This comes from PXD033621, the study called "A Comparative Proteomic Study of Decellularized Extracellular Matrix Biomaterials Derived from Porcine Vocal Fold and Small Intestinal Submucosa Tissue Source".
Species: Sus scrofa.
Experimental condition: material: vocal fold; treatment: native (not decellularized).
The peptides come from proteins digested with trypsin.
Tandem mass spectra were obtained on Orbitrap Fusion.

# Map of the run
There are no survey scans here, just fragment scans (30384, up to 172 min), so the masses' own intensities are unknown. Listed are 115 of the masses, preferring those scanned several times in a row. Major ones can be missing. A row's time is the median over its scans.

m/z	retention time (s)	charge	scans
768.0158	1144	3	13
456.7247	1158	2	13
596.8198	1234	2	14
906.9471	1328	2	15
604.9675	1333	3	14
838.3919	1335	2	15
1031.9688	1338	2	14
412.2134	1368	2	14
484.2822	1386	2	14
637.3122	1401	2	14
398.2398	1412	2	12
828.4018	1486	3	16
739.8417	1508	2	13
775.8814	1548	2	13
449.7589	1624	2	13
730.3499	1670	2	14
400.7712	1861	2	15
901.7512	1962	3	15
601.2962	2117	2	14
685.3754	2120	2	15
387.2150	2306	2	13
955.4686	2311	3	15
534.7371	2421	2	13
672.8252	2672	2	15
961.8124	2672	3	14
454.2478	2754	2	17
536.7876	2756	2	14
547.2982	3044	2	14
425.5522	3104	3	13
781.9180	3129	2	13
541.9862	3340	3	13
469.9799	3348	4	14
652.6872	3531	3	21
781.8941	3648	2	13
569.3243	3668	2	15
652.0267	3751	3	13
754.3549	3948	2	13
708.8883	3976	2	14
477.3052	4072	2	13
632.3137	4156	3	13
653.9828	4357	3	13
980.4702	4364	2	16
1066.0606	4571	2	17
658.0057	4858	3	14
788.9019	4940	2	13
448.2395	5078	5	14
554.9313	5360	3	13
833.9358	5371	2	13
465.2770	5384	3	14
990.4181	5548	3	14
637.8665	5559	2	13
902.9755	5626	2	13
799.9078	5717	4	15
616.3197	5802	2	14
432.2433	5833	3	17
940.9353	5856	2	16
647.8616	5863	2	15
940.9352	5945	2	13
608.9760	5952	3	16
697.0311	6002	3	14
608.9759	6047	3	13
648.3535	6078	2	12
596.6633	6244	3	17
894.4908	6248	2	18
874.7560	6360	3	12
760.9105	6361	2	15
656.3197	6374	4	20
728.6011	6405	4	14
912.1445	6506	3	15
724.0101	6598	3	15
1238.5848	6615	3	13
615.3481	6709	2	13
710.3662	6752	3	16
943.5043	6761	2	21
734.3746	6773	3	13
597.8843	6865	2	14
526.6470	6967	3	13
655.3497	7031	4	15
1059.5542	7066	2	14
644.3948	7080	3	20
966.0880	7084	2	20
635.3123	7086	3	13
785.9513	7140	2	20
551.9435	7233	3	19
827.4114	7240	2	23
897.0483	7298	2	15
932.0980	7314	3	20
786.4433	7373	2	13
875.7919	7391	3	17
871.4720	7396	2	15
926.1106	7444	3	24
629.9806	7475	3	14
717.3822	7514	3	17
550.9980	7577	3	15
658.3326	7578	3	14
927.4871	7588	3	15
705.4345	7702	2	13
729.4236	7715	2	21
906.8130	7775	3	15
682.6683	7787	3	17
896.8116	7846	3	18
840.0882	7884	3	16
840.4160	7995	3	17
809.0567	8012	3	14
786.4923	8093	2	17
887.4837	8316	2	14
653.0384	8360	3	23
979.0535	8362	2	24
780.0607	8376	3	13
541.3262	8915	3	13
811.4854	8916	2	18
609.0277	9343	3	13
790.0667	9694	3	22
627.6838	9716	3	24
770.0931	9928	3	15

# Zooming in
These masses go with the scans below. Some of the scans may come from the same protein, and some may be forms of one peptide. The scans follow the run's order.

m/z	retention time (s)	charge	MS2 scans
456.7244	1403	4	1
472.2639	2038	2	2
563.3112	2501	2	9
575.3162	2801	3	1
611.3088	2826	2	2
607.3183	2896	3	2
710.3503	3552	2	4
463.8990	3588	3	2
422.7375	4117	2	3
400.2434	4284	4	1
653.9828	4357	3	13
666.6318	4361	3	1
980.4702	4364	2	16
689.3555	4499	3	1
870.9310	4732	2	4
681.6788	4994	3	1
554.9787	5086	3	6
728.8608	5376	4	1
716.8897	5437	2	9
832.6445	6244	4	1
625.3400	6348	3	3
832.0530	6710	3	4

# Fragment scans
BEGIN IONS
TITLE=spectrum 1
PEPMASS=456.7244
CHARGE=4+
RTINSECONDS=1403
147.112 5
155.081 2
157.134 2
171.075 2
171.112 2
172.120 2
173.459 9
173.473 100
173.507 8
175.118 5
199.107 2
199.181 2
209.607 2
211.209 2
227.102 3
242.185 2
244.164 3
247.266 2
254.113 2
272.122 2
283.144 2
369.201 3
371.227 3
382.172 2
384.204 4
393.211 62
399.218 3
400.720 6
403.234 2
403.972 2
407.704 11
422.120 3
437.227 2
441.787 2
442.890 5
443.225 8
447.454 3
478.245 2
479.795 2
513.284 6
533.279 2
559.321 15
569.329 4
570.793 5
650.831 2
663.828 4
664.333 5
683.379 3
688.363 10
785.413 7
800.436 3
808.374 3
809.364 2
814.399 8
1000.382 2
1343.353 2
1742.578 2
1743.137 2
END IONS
Peak assignments: no assignments
Proposed sequence: unassigned

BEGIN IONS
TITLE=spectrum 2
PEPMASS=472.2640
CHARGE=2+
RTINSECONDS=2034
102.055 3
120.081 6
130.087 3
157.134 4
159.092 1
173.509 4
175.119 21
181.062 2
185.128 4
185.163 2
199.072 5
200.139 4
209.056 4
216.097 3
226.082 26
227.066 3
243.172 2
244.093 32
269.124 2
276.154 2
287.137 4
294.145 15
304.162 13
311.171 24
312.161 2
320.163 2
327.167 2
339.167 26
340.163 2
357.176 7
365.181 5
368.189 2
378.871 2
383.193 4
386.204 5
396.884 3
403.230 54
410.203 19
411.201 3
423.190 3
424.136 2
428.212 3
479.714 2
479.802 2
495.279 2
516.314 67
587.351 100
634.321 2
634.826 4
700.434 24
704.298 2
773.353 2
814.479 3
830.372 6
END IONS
Peak assignments:
175.119	y(1)
304.162	y(2)
403.230	y(3)
516.314	y(4)
587.351	y(5)
700.434	y(6)
814.479	y(7)
244.093	b(2)
357.176	b(3)
428.212	b(4)
287.137	y(2)-NH3
386.204	y(3)-NH3
226.082	b(2)-H2O
227.066	b(2)-NH3
339.167	b(3)-H2O
410.203	b(4)-H2O
102.055	a(1)
216.097	a(2)
157.134	internal IA-CO
185.128	internal IA
Proposed sequence: ENIAIVER
Certainty: near certain, 99%
From: Myosin-7 (MYH7, P79293)

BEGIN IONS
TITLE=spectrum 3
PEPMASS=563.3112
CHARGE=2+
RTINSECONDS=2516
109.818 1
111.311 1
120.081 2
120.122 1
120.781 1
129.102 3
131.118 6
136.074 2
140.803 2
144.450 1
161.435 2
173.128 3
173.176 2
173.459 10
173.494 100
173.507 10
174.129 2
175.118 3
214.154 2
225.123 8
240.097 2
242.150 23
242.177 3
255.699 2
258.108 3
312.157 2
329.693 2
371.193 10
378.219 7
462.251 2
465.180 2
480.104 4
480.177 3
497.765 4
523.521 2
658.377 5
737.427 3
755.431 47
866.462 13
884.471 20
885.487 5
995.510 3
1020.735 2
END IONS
Peak assignments:
462.251	y(4)
658.377	y(6)
329.693	y(6) 2+
755.431	y(7)
378.219	y(7) 2+
884.471	y(8)
242.150	b(2)
371.193	b(3)
129.102	y(1)-H2O
866.462	y(8)-H2O
995.510	y(9)-NH3
497.765	y(9)-H2O 2+
225.123	b(2)-NH3
214.154	a(2)
240.097	internal QE-H2O
258.108	internal QE
312.157	internal PVD
Proposed sequence: IQEPPVDLSK
Certainty: very likely, 90%
From: Myosin light chain 6B (MYL6, A0A8D1D841)

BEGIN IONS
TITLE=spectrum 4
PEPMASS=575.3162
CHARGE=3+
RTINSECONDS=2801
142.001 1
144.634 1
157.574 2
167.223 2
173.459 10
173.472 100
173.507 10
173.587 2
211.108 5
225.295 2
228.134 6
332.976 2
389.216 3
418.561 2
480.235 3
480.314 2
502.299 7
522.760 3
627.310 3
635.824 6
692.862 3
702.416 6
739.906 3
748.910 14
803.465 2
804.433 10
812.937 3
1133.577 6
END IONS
Peak assignments:
389.216	y(3)
502.299	y(4)
702.416	y(6)
803.465	y(7)
1133.577	y(10)
635.824	y(11) 2+
748.910	y(13) 2+
812.937	y(14) 2+
228.134	b(2)
627.310	y(11)-NH3 2+
739.906	y(13)-H2O 2+
211.108	b(2)-NH3
Proposed sequence: VQLLHSQN(+0.98)TSLINQK
Certainty: very likely, 85%
Competing matches: VQLLHSQ(+0.98)NTSLINQK - long shot, 15%
The doubt is over which residue is modified.
From: Myosin-7 (MYH7, P79293)

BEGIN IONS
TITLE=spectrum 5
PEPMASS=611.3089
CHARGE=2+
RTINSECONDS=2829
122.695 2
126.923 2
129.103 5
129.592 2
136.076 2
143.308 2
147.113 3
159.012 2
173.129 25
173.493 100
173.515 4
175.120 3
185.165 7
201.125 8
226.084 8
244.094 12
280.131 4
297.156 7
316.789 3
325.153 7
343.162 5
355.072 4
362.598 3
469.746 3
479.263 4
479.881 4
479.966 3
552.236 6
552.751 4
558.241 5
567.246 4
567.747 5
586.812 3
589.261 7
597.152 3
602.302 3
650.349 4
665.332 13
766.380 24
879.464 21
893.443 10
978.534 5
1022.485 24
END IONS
Peak assignments:
147.113	y(1)
479.263	y(5)
665.332	y(7)
766.380	y(8)
879.464	y(9)
978.534	y(10)
244.094	b(2)
343.162	b(3)
129.103	y(1)-H2O
226.084	b(2)-H2O
325.153	b(3)-H2O
602.302	prec-H2O 2+
Proposed sequence: ENVLTGEGAGFK
Certainty: near certain, 99%
From: Medium-chain specific acyl-CoA dehydrogenase, mitochondrial (ACADM, P41367)

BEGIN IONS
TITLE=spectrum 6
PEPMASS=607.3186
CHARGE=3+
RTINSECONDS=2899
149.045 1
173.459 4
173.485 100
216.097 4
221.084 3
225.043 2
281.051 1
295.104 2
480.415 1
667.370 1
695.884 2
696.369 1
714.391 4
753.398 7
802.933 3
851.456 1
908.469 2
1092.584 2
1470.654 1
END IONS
Peak assignments:
714.391	y(8)
851.456	y(9)
908.469	y(10)
1092.584	y(12)
667.370	y(15) 2+
695.884	y(16) 2+
753.398	y(17) 2+
802.933	y(18) 2+
216.097	b(2)
696.369	y(8)-H2O
Proposed sequence: TNVN(+0.98)GGAIALGHPLGGSGAR
Certainty: toss-up, 40%
Competing matches: something else - toss-up, 60%
From: Acetyl-CoA acyltransferase 2 (ACAA2, A0A8D0NUH5), if the peptide is right

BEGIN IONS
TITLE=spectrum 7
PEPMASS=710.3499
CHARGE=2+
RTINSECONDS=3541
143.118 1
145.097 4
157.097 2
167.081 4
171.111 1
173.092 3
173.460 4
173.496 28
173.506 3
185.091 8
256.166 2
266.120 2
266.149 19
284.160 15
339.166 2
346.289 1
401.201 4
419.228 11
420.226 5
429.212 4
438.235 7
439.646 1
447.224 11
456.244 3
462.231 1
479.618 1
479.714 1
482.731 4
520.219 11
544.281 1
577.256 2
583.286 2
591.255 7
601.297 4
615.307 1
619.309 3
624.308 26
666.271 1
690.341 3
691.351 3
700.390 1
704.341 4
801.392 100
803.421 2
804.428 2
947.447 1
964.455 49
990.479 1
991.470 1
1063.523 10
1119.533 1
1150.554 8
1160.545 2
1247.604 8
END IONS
Peak assignments:
520.219	y(4)
591.255	y(5)
704.341	y(6)
801.392	y(7)
401.201	y(7) 2+
964.455	y(8)
482.731	y(8) 2+
1063.523	y(9)
1150.554	y(10)
1247.604	y(11)
624.308	y(11) 2+
173.092	b(2)
456.244	b(5)
619.309	b(6)
615.307	y(11)-H2O 2+
339.166	b(4)-H2O
438.235	b(5)-H2O
601.297	b(6)-H2O
145.097	a(2)
157.097	internal PS-CO
167.081	internal PS-H2O
185.091	internal PS
266.149	internal PSV-H2O
284.160	internal PSV
447.224	internal PSVY
544.281	internal PSVYP
Proposed sequence: TAPSVYPLAPC(+58.01)SR
Certainty: near certain, 99%
From: a variant or close relative of IgG heavy chain (IGHG, L8B0R9)

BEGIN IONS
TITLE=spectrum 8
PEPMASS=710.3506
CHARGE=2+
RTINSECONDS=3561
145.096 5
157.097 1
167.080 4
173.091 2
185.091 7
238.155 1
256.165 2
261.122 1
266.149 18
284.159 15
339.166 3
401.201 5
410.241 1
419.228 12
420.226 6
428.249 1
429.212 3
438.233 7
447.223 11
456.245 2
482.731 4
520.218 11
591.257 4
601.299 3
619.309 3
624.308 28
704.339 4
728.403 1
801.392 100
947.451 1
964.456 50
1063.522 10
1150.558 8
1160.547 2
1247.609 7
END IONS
The same precursor as scan 7 and at about the same time. Recurring here: that scan's y(7), y(7) 2+, y(8), y(8) 2+, y(9), y(10), y(11) and y(11) 2+.
Peak assignments:
520.218	y(4)
591.257	y(5)
704.339	y(6)
801.392	y(7)
401.201	y(7) 2+
964.456	y(8)
482.731	y(8) 2+
1063.522	y(9)
1150.558	y(10)
1247.609	y(11)
624.308	y(11) 2+
173.091	b(2)
456.245	b(5)
619.309	b(6)
339.166	b(4)-H2O
438.233	b(5)-H2O
601.299	b(6)-H2O
145.096	a(2)
428.249	a(5)
157.097	internal PS-CO
167.080	internal PS-H2O
185.091	internal PS
261.122	internal YP
266.149	internal PSV-H2O
284.159	internal PSV
447.223	internal PSVY
Proposed sequence: TAPSVYPLAPC(+58.01)SR
Certainty: near certain, 99%
From: a variant or close relative of IgG heavy chain (IGHG, L8B0R9)

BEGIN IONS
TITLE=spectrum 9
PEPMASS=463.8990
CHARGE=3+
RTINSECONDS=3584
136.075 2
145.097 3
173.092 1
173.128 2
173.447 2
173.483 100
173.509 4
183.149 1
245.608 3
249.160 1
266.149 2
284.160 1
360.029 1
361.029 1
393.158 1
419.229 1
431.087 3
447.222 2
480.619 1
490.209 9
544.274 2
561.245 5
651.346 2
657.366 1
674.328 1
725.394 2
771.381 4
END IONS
Peak assignments:
393.158	y(3)
490.209	y(4)
245.608	y(4) 2+
561.245	y(5)
674.328	y(6)
771.381	y(7)
173.092	b(2)
145.097	a(2)
136.075	immonium Y
Proposed sequence: TAPSVYPLAPC(+58.01)GR
Certainty: near certain, 99%
From: IgG heavy chain (IGHG, L8B0R9)

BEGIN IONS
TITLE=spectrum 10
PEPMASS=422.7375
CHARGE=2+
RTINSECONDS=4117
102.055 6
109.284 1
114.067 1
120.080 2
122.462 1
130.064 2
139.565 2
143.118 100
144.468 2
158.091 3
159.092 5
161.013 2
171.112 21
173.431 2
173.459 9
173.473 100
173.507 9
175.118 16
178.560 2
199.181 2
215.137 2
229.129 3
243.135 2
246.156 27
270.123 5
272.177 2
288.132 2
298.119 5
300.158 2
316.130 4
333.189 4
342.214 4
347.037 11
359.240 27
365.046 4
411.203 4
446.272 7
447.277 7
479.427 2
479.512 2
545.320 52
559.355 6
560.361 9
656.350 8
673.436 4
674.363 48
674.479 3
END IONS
Peak assignments:
175.118	y(1)
246.156	y(2)
359.240	y(3)
545.320	y(4)
674.363	y(5)
171.112	b(2)
300.158	b(3)
158.091	y(1)-NH3
229.129	y(2)-NH3
342.214	y(3)-NH3
656.350	y(5)-H2O
143.118	a(2)
215.137	internal LE-CO
243.135	internal LE
288.132	internal EW-CO
298.119	internal EW-H2O
316.130	internal EW
102.055	immonium E
159.092	immonium W
Proposed sequence: GLEWLAR
Certainty: very likely, 95%
From: a variant or close relative of IgG heavy chain (IGHG, L8B0R9)

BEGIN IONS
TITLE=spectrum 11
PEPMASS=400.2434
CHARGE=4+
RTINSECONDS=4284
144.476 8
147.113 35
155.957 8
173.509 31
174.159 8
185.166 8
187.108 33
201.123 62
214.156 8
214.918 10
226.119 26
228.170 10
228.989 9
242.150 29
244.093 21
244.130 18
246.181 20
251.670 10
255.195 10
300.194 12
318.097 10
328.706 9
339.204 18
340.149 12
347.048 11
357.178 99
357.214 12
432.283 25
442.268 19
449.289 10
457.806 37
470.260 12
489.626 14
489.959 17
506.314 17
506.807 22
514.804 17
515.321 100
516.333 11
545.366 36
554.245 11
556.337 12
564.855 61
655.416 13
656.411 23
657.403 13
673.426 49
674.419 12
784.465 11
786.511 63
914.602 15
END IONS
Peak assignments:
147.113	y(1)
246.181	y(2)
432.283	y(3)
545.366	y(4)
673.426	y(5)
786.511	y(6)
914.602	y(7)
457.806	y(7) 2+
515.321	y(8) 2+
564.855	y(9) 2+
242.150	b(2)
357.178	b(3)
470.260	b(4)
228.170	y(2)-H2O
328.706	y(5)-NH3 2+
449.289	y(7)-NH3 2+
506.314	y(8)-H2O 2+
506.807	y(8)-NH3 2+
556.337	y(9)-NH3 2+
340.149	b(3)-NH3
214.156	a(2)
442.268	a(4)
244.093	internal QD
244.130	internal DK
300.194	internal LK(+58.01)
357.214	internal DKL
Proposed sequence: LQDLVDKLQLK(+58.01)VK
Certainty: likely, 75%
Competing matches: something else - long shot, 25%
From: Myosin-7 (MYH7, P79293), if the peptide is right

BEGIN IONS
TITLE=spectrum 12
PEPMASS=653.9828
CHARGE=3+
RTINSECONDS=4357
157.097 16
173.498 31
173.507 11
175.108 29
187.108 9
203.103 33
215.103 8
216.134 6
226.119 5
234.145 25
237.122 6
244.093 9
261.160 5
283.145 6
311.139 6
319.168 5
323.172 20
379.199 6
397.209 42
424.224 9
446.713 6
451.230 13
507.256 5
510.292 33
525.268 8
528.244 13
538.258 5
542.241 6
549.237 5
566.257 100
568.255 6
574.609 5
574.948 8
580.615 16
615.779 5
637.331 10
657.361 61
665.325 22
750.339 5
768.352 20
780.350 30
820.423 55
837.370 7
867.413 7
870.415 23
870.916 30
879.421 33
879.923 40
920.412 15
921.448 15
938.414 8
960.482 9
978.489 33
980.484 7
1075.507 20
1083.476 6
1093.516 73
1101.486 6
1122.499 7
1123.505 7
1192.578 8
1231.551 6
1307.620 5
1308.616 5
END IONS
Peak assignments:
234.145	y(2)
510.292	y(4)
657.361	y(5)
820.423	y(6)
978.489	y(8)
1093.516	y(9)
1192.578	y(10)
1307.620	y(11)
879.421	y(15) 2+
203.103	b(2)
397.209	b(4)
525.268	b(5)
768.352	b(7)
867.413	b(8)
216.134	y(2)-H2O
960.482	y(8)-H2O
1075.507	y(9)-H2O
538.258	y(9)-H2O 2+
870.415	y(15)-H2O 2+
870.916	y(15)-NH3 2+
379.199	b(4)-H2O
507.256	b(5)-H2O
750.339	b(7)-H2O
1122.499	b(11)-H2O
175.108	a(2)
187.108	internal DV-CO
215.103	internal DV
226.119	internal PQ
244.093	internal QD
261.160	internal FL
283.145	internal YF-CO
311.139	internal YF
323.172	internal PPQ
424.224	internal YFL
451.230	internal PPQQ
566.257	internal PPQQD
665.325	internal PPQQDV
879.923	y(15) 2+ 13C
1123.505	b(11)-H2O 13C
1308.616	y(11) 13C
Proposed sequence: TTPPQQDVDGTYFLYSK
Certainty: near certain, 99%
From: IgG heavy chain (IGHG, L8B0R9)

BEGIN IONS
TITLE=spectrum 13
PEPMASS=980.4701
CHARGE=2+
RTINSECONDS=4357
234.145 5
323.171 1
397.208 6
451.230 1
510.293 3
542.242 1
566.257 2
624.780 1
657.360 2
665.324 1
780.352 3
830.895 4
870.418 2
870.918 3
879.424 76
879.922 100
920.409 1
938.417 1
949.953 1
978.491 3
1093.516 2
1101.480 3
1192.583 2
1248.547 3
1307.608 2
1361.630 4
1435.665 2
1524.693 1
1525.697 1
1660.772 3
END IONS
Same neutral mass as scan 12, in a different charge state and at about the same time. Shared peaks include that scan's y(2), y(4), y(5), y(8), y(9), y(10), y(11) and y(15) 2+.
Peak assignments:
234.145	y(2)
510.293	y(4)
657.360	y(5)
978.491	y(8)
1093.516	y(9)
1192.583	y(10)
1307.608	y(11)
1435.665	y(12)
1660.772	y(14)
830.895	y(14) 2+
879.424	y(15) 2+
397.208	b(4)
870.418	y(15)-H2O 2+
870.918	y(15)-NH3 2+
323.171	internal PPQ
451.230	internal PPQQ
566.257	internal PPQQD
665.324	internal PPQQDV
879.922	y(15) 2+ 13C
Proposed sequence: TTPPQQDVDGTYFLYSK
Certainty: near certain, 99%
From: IgG heavy chain (IGHG, L8B0R9)

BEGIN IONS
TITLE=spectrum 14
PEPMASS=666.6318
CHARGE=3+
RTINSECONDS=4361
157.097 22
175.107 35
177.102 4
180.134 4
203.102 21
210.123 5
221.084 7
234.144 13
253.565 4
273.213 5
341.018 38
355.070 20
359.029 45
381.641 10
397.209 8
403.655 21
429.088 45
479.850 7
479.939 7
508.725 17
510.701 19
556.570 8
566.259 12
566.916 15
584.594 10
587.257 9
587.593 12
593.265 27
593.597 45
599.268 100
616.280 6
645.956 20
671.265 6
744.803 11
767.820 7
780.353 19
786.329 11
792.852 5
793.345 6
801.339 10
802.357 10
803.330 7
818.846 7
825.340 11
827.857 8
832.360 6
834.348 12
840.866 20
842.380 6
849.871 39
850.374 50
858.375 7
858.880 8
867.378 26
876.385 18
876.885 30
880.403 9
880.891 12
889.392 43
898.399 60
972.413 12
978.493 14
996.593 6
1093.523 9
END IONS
Peak assignments:
234.144	y(2)
978.493	y(8)
1093.523	y(9)
801.339	y(13) 2+
849.871	y(14) 2+
566.916	y(14) 3+
898.399	y(15) 2+
599.268	y(15) 3+
203.102	b(2)
397.209	b(4)
840.866	y(14)-H2O 2+
889.392	y(15)-H2O 2+
175.107	a(2)
850.374	y(14) 2+ 13C
Proposed sequence: TTPPQQDVDGTYFLYSK plus a calcium ion in place of two protons (+37.947 Da), site not determined
Certainty: toss-up, 40%
Competing matches: something else - toss-up, 60%
From: IgG heavy chain (IGHG, L8B0R9), if the peptide is right

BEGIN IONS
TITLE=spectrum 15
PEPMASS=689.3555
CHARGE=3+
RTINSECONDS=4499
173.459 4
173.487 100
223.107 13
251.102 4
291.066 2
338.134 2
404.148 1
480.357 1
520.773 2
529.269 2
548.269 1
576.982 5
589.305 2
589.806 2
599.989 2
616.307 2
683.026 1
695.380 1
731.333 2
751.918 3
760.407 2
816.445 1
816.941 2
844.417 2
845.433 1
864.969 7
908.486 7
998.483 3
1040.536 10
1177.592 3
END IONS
Peak assignments:
529.269	y(5)
616.307	y(6)
731.333	y(7)
844.417	y(8)
1040.536	y(10)
520.773	y(10) 2+
1177.592	y(11)
589.305	y(11) 2+
695.380	y(13) 2+
751.918	y(14) 2+
816.445	y(15) 2+
864.969	y(16) 2+
576.982	y(16) 3+
908.486	y(17) 2+
251.102	b(2)
338.134	b(3)
223.107	a(2)
589.806	y(11) 2+ 13C
816.941	y(15) 2+ 13C
Proposed sequence: SYSPELIVHPVLDSPDAAR
Certainty: near certain, 99%
From: ATP-dependent (S)-NAD(P)H-hydrate dehydratase (NAXD, A0A8D1IDM8)

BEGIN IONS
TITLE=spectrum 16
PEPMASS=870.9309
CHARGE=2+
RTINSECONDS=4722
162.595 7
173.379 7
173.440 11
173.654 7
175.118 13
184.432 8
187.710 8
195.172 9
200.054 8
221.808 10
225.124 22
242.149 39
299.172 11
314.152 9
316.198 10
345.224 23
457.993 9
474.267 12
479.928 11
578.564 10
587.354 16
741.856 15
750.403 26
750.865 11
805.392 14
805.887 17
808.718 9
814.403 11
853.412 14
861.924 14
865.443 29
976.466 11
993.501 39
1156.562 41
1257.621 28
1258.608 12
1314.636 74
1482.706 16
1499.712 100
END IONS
Peak assignments:
175.118	y(1)
345.224	y(3)
474.267	y(4)
587.354	y(5)
750.403	y(6)
865.443	y(7)
993.501	y(8)
1156.562	y(9)
1257.621	y(10)
1314.636	y(11)
1499.712	y(13)
814.403	y(14) 2+
242.149	b(2)
299.172	b(3)
976.466	y(8)-NH3
1482.706	y(13)-NH3
741.856	y(13)-NH3 2+
805.392	y(14)-H2O 2+
805.887	y(14)-NH3 2+
225.124	b(2)-NH3
861.924	prec-H2O 2+
Proposed sequence: IQGQGTYQDYLEGLR
Certainty: near certain, 99%
From: a variant or close relative of Myosin light chain 6B (MYL6, A0A8D1D841)

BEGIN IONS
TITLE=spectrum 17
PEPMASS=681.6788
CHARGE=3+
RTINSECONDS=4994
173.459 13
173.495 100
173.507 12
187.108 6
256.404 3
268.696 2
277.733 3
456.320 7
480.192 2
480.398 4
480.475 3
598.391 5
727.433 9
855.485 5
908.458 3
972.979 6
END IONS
Peak assignments:
456.320	y(4)
598.391	y(6)
727.433	y(7)
855.485	y(8)
908.458	y(16) 2+
Proposed sequence: VGADLSHVFC(+58.01)TQEAAPVIK
Certainty: very likely, 90%
From: ATP-dependent (S)-NAD(P)H-hydrate dehydratase (NAXD, A0A8D1IDM8)

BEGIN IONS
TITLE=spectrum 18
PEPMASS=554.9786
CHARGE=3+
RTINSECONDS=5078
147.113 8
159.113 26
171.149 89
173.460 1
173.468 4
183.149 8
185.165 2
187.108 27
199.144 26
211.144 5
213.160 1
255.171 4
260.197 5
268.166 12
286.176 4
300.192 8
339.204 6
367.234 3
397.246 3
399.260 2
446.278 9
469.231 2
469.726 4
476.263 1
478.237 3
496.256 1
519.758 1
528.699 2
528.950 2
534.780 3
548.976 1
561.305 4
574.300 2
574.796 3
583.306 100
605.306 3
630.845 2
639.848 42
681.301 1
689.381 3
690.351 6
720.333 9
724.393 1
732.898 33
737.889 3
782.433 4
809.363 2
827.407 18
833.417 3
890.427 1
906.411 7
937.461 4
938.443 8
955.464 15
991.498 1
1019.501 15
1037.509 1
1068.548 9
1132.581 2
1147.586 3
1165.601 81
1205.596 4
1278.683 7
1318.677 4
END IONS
Peak assignments:
147.113	y(1)
260.197	y(2)
446.278	y(3)
561.305	y(4)
690.351	y(5)
827.407	y(6)
955.464	y(7)
478.237	y(7) 2+
1068.548	y(8)
534.780	y(8) 2+
1165.601	y(9)
583.306	y(9) 2+
1278.683	y(10)
639.848	y(10) 2+
689.381	y(11) 2+
732.898	y(12) 2+
782.433	y(13) 2+
199.144	b(2)
286.176	b(3)
937.461	y(7)-H2O
938.443	y(7)-NH3
469.231	y(7)-H2O 2+
469.726	y(7)-NH3 2+
1147.586	y(9)-H2O
574.300	y(9)-H2O 2+
574.796	y(9)-NH3 2+
630.845	y(10)-H2O 2+
268.166	b(3)-H2O
367.234	b(4)-H2O
171.149	a(2)
548.976	prec-H2O 3+
159.113	internal VS-CO
183.149	internal LP-CO
185.165	internal VL-CO
187.108	internal VS
211.144	internal LP
213.160	internal VL
300.192	internal SVL
339.204	internal PIQ
397.246	internal SVLP
399.260	internal VSVL
476.263	internal PIQH
605.306	internal PIQHE
720.333	internal PIQHED
Proposed sequence: VVSVLPIQHEDWLK
Certainty: near certain, 99%
From: IgG heavy chain (IGHG, L8B0R9)

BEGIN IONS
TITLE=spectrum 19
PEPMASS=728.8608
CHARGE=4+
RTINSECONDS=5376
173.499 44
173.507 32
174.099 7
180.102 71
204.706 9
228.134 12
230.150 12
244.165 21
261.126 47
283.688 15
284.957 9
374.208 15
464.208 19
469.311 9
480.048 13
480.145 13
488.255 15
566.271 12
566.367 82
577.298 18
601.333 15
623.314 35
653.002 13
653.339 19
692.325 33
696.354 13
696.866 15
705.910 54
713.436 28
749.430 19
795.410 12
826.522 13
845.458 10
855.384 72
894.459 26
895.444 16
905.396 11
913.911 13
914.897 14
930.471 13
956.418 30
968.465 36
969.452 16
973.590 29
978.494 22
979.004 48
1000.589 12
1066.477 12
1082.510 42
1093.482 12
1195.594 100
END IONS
Peak assignments:
244.165	y(2)
469.311	y(4)
566.367	y(5)
283.688	y(5) 2+
713.436	y(6)
826.522	y(7)
973.590	y(8)
705.910	y(13) 2+
749.430	y(14) 2+
894.459	y(16) 2+
978.494	y(18) 2+
230.150	b(2)
795.410	b(7)
956.418	b(8)
979.004	y(18) 2+ 13C
Proposed sequence: TKPPC(+58.01)PIC(+58.01)PAC(+58.01)ESPGPSVFIFPPKPK as its M+1 isotope
Certainty: very likely, 90%
From: a variant or close relative of IgG heavy chain (IGHG, L8B0R9)

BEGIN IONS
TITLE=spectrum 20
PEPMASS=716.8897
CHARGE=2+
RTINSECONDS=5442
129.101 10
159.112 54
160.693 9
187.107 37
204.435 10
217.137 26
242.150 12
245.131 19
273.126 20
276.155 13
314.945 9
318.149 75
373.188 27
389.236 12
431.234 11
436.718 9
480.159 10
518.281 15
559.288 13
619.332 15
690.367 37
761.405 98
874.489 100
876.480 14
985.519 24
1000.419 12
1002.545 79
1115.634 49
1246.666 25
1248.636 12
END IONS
Peak assignments:
276.155	y(2)
389.236	y(3)
518.281	y(4)
619.332	y(5)
690.367	y(6)
761.405	y(7)
874.489	y(8)
1002.545	y(9)
1115.634	y(10)
1246.666	y(11)
187.107	b(2)
318.149	b(3)
431.234	b(4)
559.288	b(5)
129.101	y(1)-H2O
985.519	y(9)-NH3
159.112	a(2)
217.137	internal ML-CO
242.150	internal LQ
245.131	internal ML
373.188	internal MLQ
Proposed sequence: SVMLQIAATELEK
Certainty: near certain, 99%
From: Troponin I, cardiac muscle (TNNI2, Q4JH15)

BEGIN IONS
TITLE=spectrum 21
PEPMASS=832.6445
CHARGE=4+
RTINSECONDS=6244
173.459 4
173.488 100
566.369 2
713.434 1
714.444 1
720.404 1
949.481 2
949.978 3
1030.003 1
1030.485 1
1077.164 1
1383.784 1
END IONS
Peak assignments:
566.369	y(5)
713.434	y(6)
720.404	y(14) 2+
949.481	y(18) 2+
1030.003	y(19) 2+
949.978	y(18) 2+ 13C
Proposed sequence: VDLC(+58.01)VGRPC(+58.01)PIC(+58.01)PAC(+58.01)EGPGPSAFIFPPKPK
Certainty: toss-up, 60%
Competing matches: something else - toss-up, 40%
From: IgG heavy chain (IGHG, L8B0R9), if the peptide is right

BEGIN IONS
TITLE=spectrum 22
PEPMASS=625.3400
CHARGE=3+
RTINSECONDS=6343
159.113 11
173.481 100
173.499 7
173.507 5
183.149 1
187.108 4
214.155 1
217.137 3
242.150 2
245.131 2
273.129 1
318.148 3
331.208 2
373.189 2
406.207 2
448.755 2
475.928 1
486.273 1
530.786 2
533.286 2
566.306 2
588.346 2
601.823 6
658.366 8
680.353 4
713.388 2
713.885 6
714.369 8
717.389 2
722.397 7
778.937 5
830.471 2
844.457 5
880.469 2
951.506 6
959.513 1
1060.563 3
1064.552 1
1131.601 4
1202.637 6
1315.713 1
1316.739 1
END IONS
Against scan 20, this peptide measures about 441.23 Da heavier. Shared peaks include scan 20's b(2) and b(3). Shifted by that mass: scan 20's y(2) to 717.389 (y(6) here), y(3) to 830.471 (y(7) here), y(4) to 959.513 (y(8) here), y(5) to 1060.563 (y(9) here), y(6) to 1131.601 (y(10) here).
Peak assignments:
331.208	y(3)
588.346	y(5)
717.389	y(6)
830.471	y(7)
959.513	y(8)
1060.563	y(9)
530.786	y(9) 2+
1131.601	y(10)
566.306	y(10) 2+
1202.637	y(11)
601.823	y(11) 2+
1315.713	y(12)
658.366	y(12) 2+
722.397	y(13) 2+
778.937	y(14) 2+
844.457	y(15) 2+
187.108	b(2)
318.148	b(3)
713.388	y(13)-H2O 2+
713.885	y(13)-NH3 2+
159.113	a(2)
373.189	internal MLQ
486.273	internal MLQI
Proposed sequence: SVMLQIAATELEKEVGR
Certainty: near certain, 99%
From: Troponin I, cardiac muscle (TNNI2, Q4JH15)

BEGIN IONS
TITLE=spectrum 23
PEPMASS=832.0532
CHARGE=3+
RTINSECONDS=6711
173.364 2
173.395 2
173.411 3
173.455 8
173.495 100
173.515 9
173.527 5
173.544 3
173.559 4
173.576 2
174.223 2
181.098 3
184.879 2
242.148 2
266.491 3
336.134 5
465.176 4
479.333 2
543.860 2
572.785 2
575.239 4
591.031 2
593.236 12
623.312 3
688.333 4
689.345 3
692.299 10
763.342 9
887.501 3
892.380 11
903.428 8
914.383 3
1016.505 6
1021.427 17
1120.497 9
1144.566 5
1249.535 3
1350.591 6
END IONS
Peak assignments:
336.134	y(2)
465.176	y(3)
593.236	y(4)
692.299	y(5)
763.342	y(6)
892.380	y(7)
1021.427	y(8)
1120.497	y(9)
1249.535	y(10)
1350.591	y(11)
575.239	b(5)
688.333	b(6)
903.428	b(8)
1016.505	b(9)
1144.566	b(10)
572.785	b(10) 2+
623.312	b(11) 2+
242.148	internal QL
Proposed sequence: KMEADLSQLQTEVEEAVQEC(+58.01)R
Certainty: near certain, 99%
From: Myosin-7 (MYH7, P79293)

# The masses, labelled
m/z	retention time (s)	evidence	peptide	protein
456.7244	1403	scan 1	no label	-
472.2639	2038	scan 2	ENIAIVER	MYH7
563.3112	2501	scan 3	IQEPPVDLSK	MYL6
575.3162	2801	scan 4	VQLLHSQN(+0.98)TSLINQK (site uncertain)	MYH7
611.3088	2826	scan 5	ENVLTGEGAGFK	ACADM
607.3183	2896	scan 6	TNVN(+0.98)GGAIALGHPLGGSGAR (only a guess)	ACAA2, if the peptide is right
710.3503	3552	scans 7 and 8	TAPSVYPLAPC(+58.01)SR	a variant or close relative of IGHG
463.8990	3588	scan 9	TAPSVYPLAPC(+58.01)GR	IGHG
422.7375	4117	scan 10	GLEWLAR	a variant or close relative of IGHG
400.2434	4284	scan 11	LQDLVDKLQLK(+58.01)VK (uncertain)	MYH7, if the peptide is right
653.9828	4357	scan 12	TTPPQQDVDGTYFLYSK	IGHG
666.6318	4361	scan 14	TTPPQQDVDGTYFLYSK and a calcium ion in place of two protons (+37.947 Da), position not fixed by the fragments (only a guess)	IGHG, if the peptide is right
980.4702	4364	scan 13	TTPPQQDVDGTYFLYSK	IGHG
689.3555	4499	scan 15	SYSPELIVHPVLDSPDAAR	NAXD
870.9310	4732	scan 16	IQGQGTYQDYLEGLR	a variant or close relative of MYL6
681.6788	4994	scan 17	VGADLSHVFC(+58.01)TQEAAPVIK	NAXD
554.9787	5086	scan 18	VVSVLPIQHEDWLK	IGHG
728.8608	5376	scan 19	TKPPC(+58.01)PIC(+58.01)PAC(+58.01)ESPGPSVFIFPPKPK as its M+1 isotope	a variant or close relative of IGHG
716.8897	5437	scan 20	SVMLQIAATELEK	TNNI2
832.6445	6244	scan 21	VDLC(+58.01)VGRPC(+58.01)PIC(+58.01)PAC(+58.01)EGPGPSAFIFPPKPK (uncertain)	IGHG, if the peptide is right
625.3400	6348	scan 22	SVMLQIAATELEKEVGR	TNNI2
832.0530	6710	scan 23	KMEADLSQLQTEVEEAVQEC(+58.01)R	MYH7

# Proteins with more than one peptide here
- Scans 2, 4 and 23: 3 peptides of Myosin-7 (MYH7, P79293). These scans cover residues 1669-1676, 1713-1727 and 1729-1749 of its 1935 residues. Scan 11 may belong here too.
- Scans 3 and 16: 2 peptides of Myosin light chain 6B (MYL6, A0A8D1D841) or of its close relatives.
- Scans 7, 8, 9, 10, 12, 13, 18 and 19: 6 peptides of IgG heavy chain (IGHG, L8B0R9) or of its close relatives. Scans 14 and 21 may belong here too.
- Scans 15 and 17: 2 peptides of ATP-dependent (S)-NAD(P)H-hydrate dehydratase (NAXD, A0A8D1IDM8). These scans cover residues 99-136 of its 347 residues.
- Scans 20 and 22: 2 peptides of Troponin I, cardiac muscle (TNNI2, Q4JH15). These scans cover residues 20-36 of its 182 residues.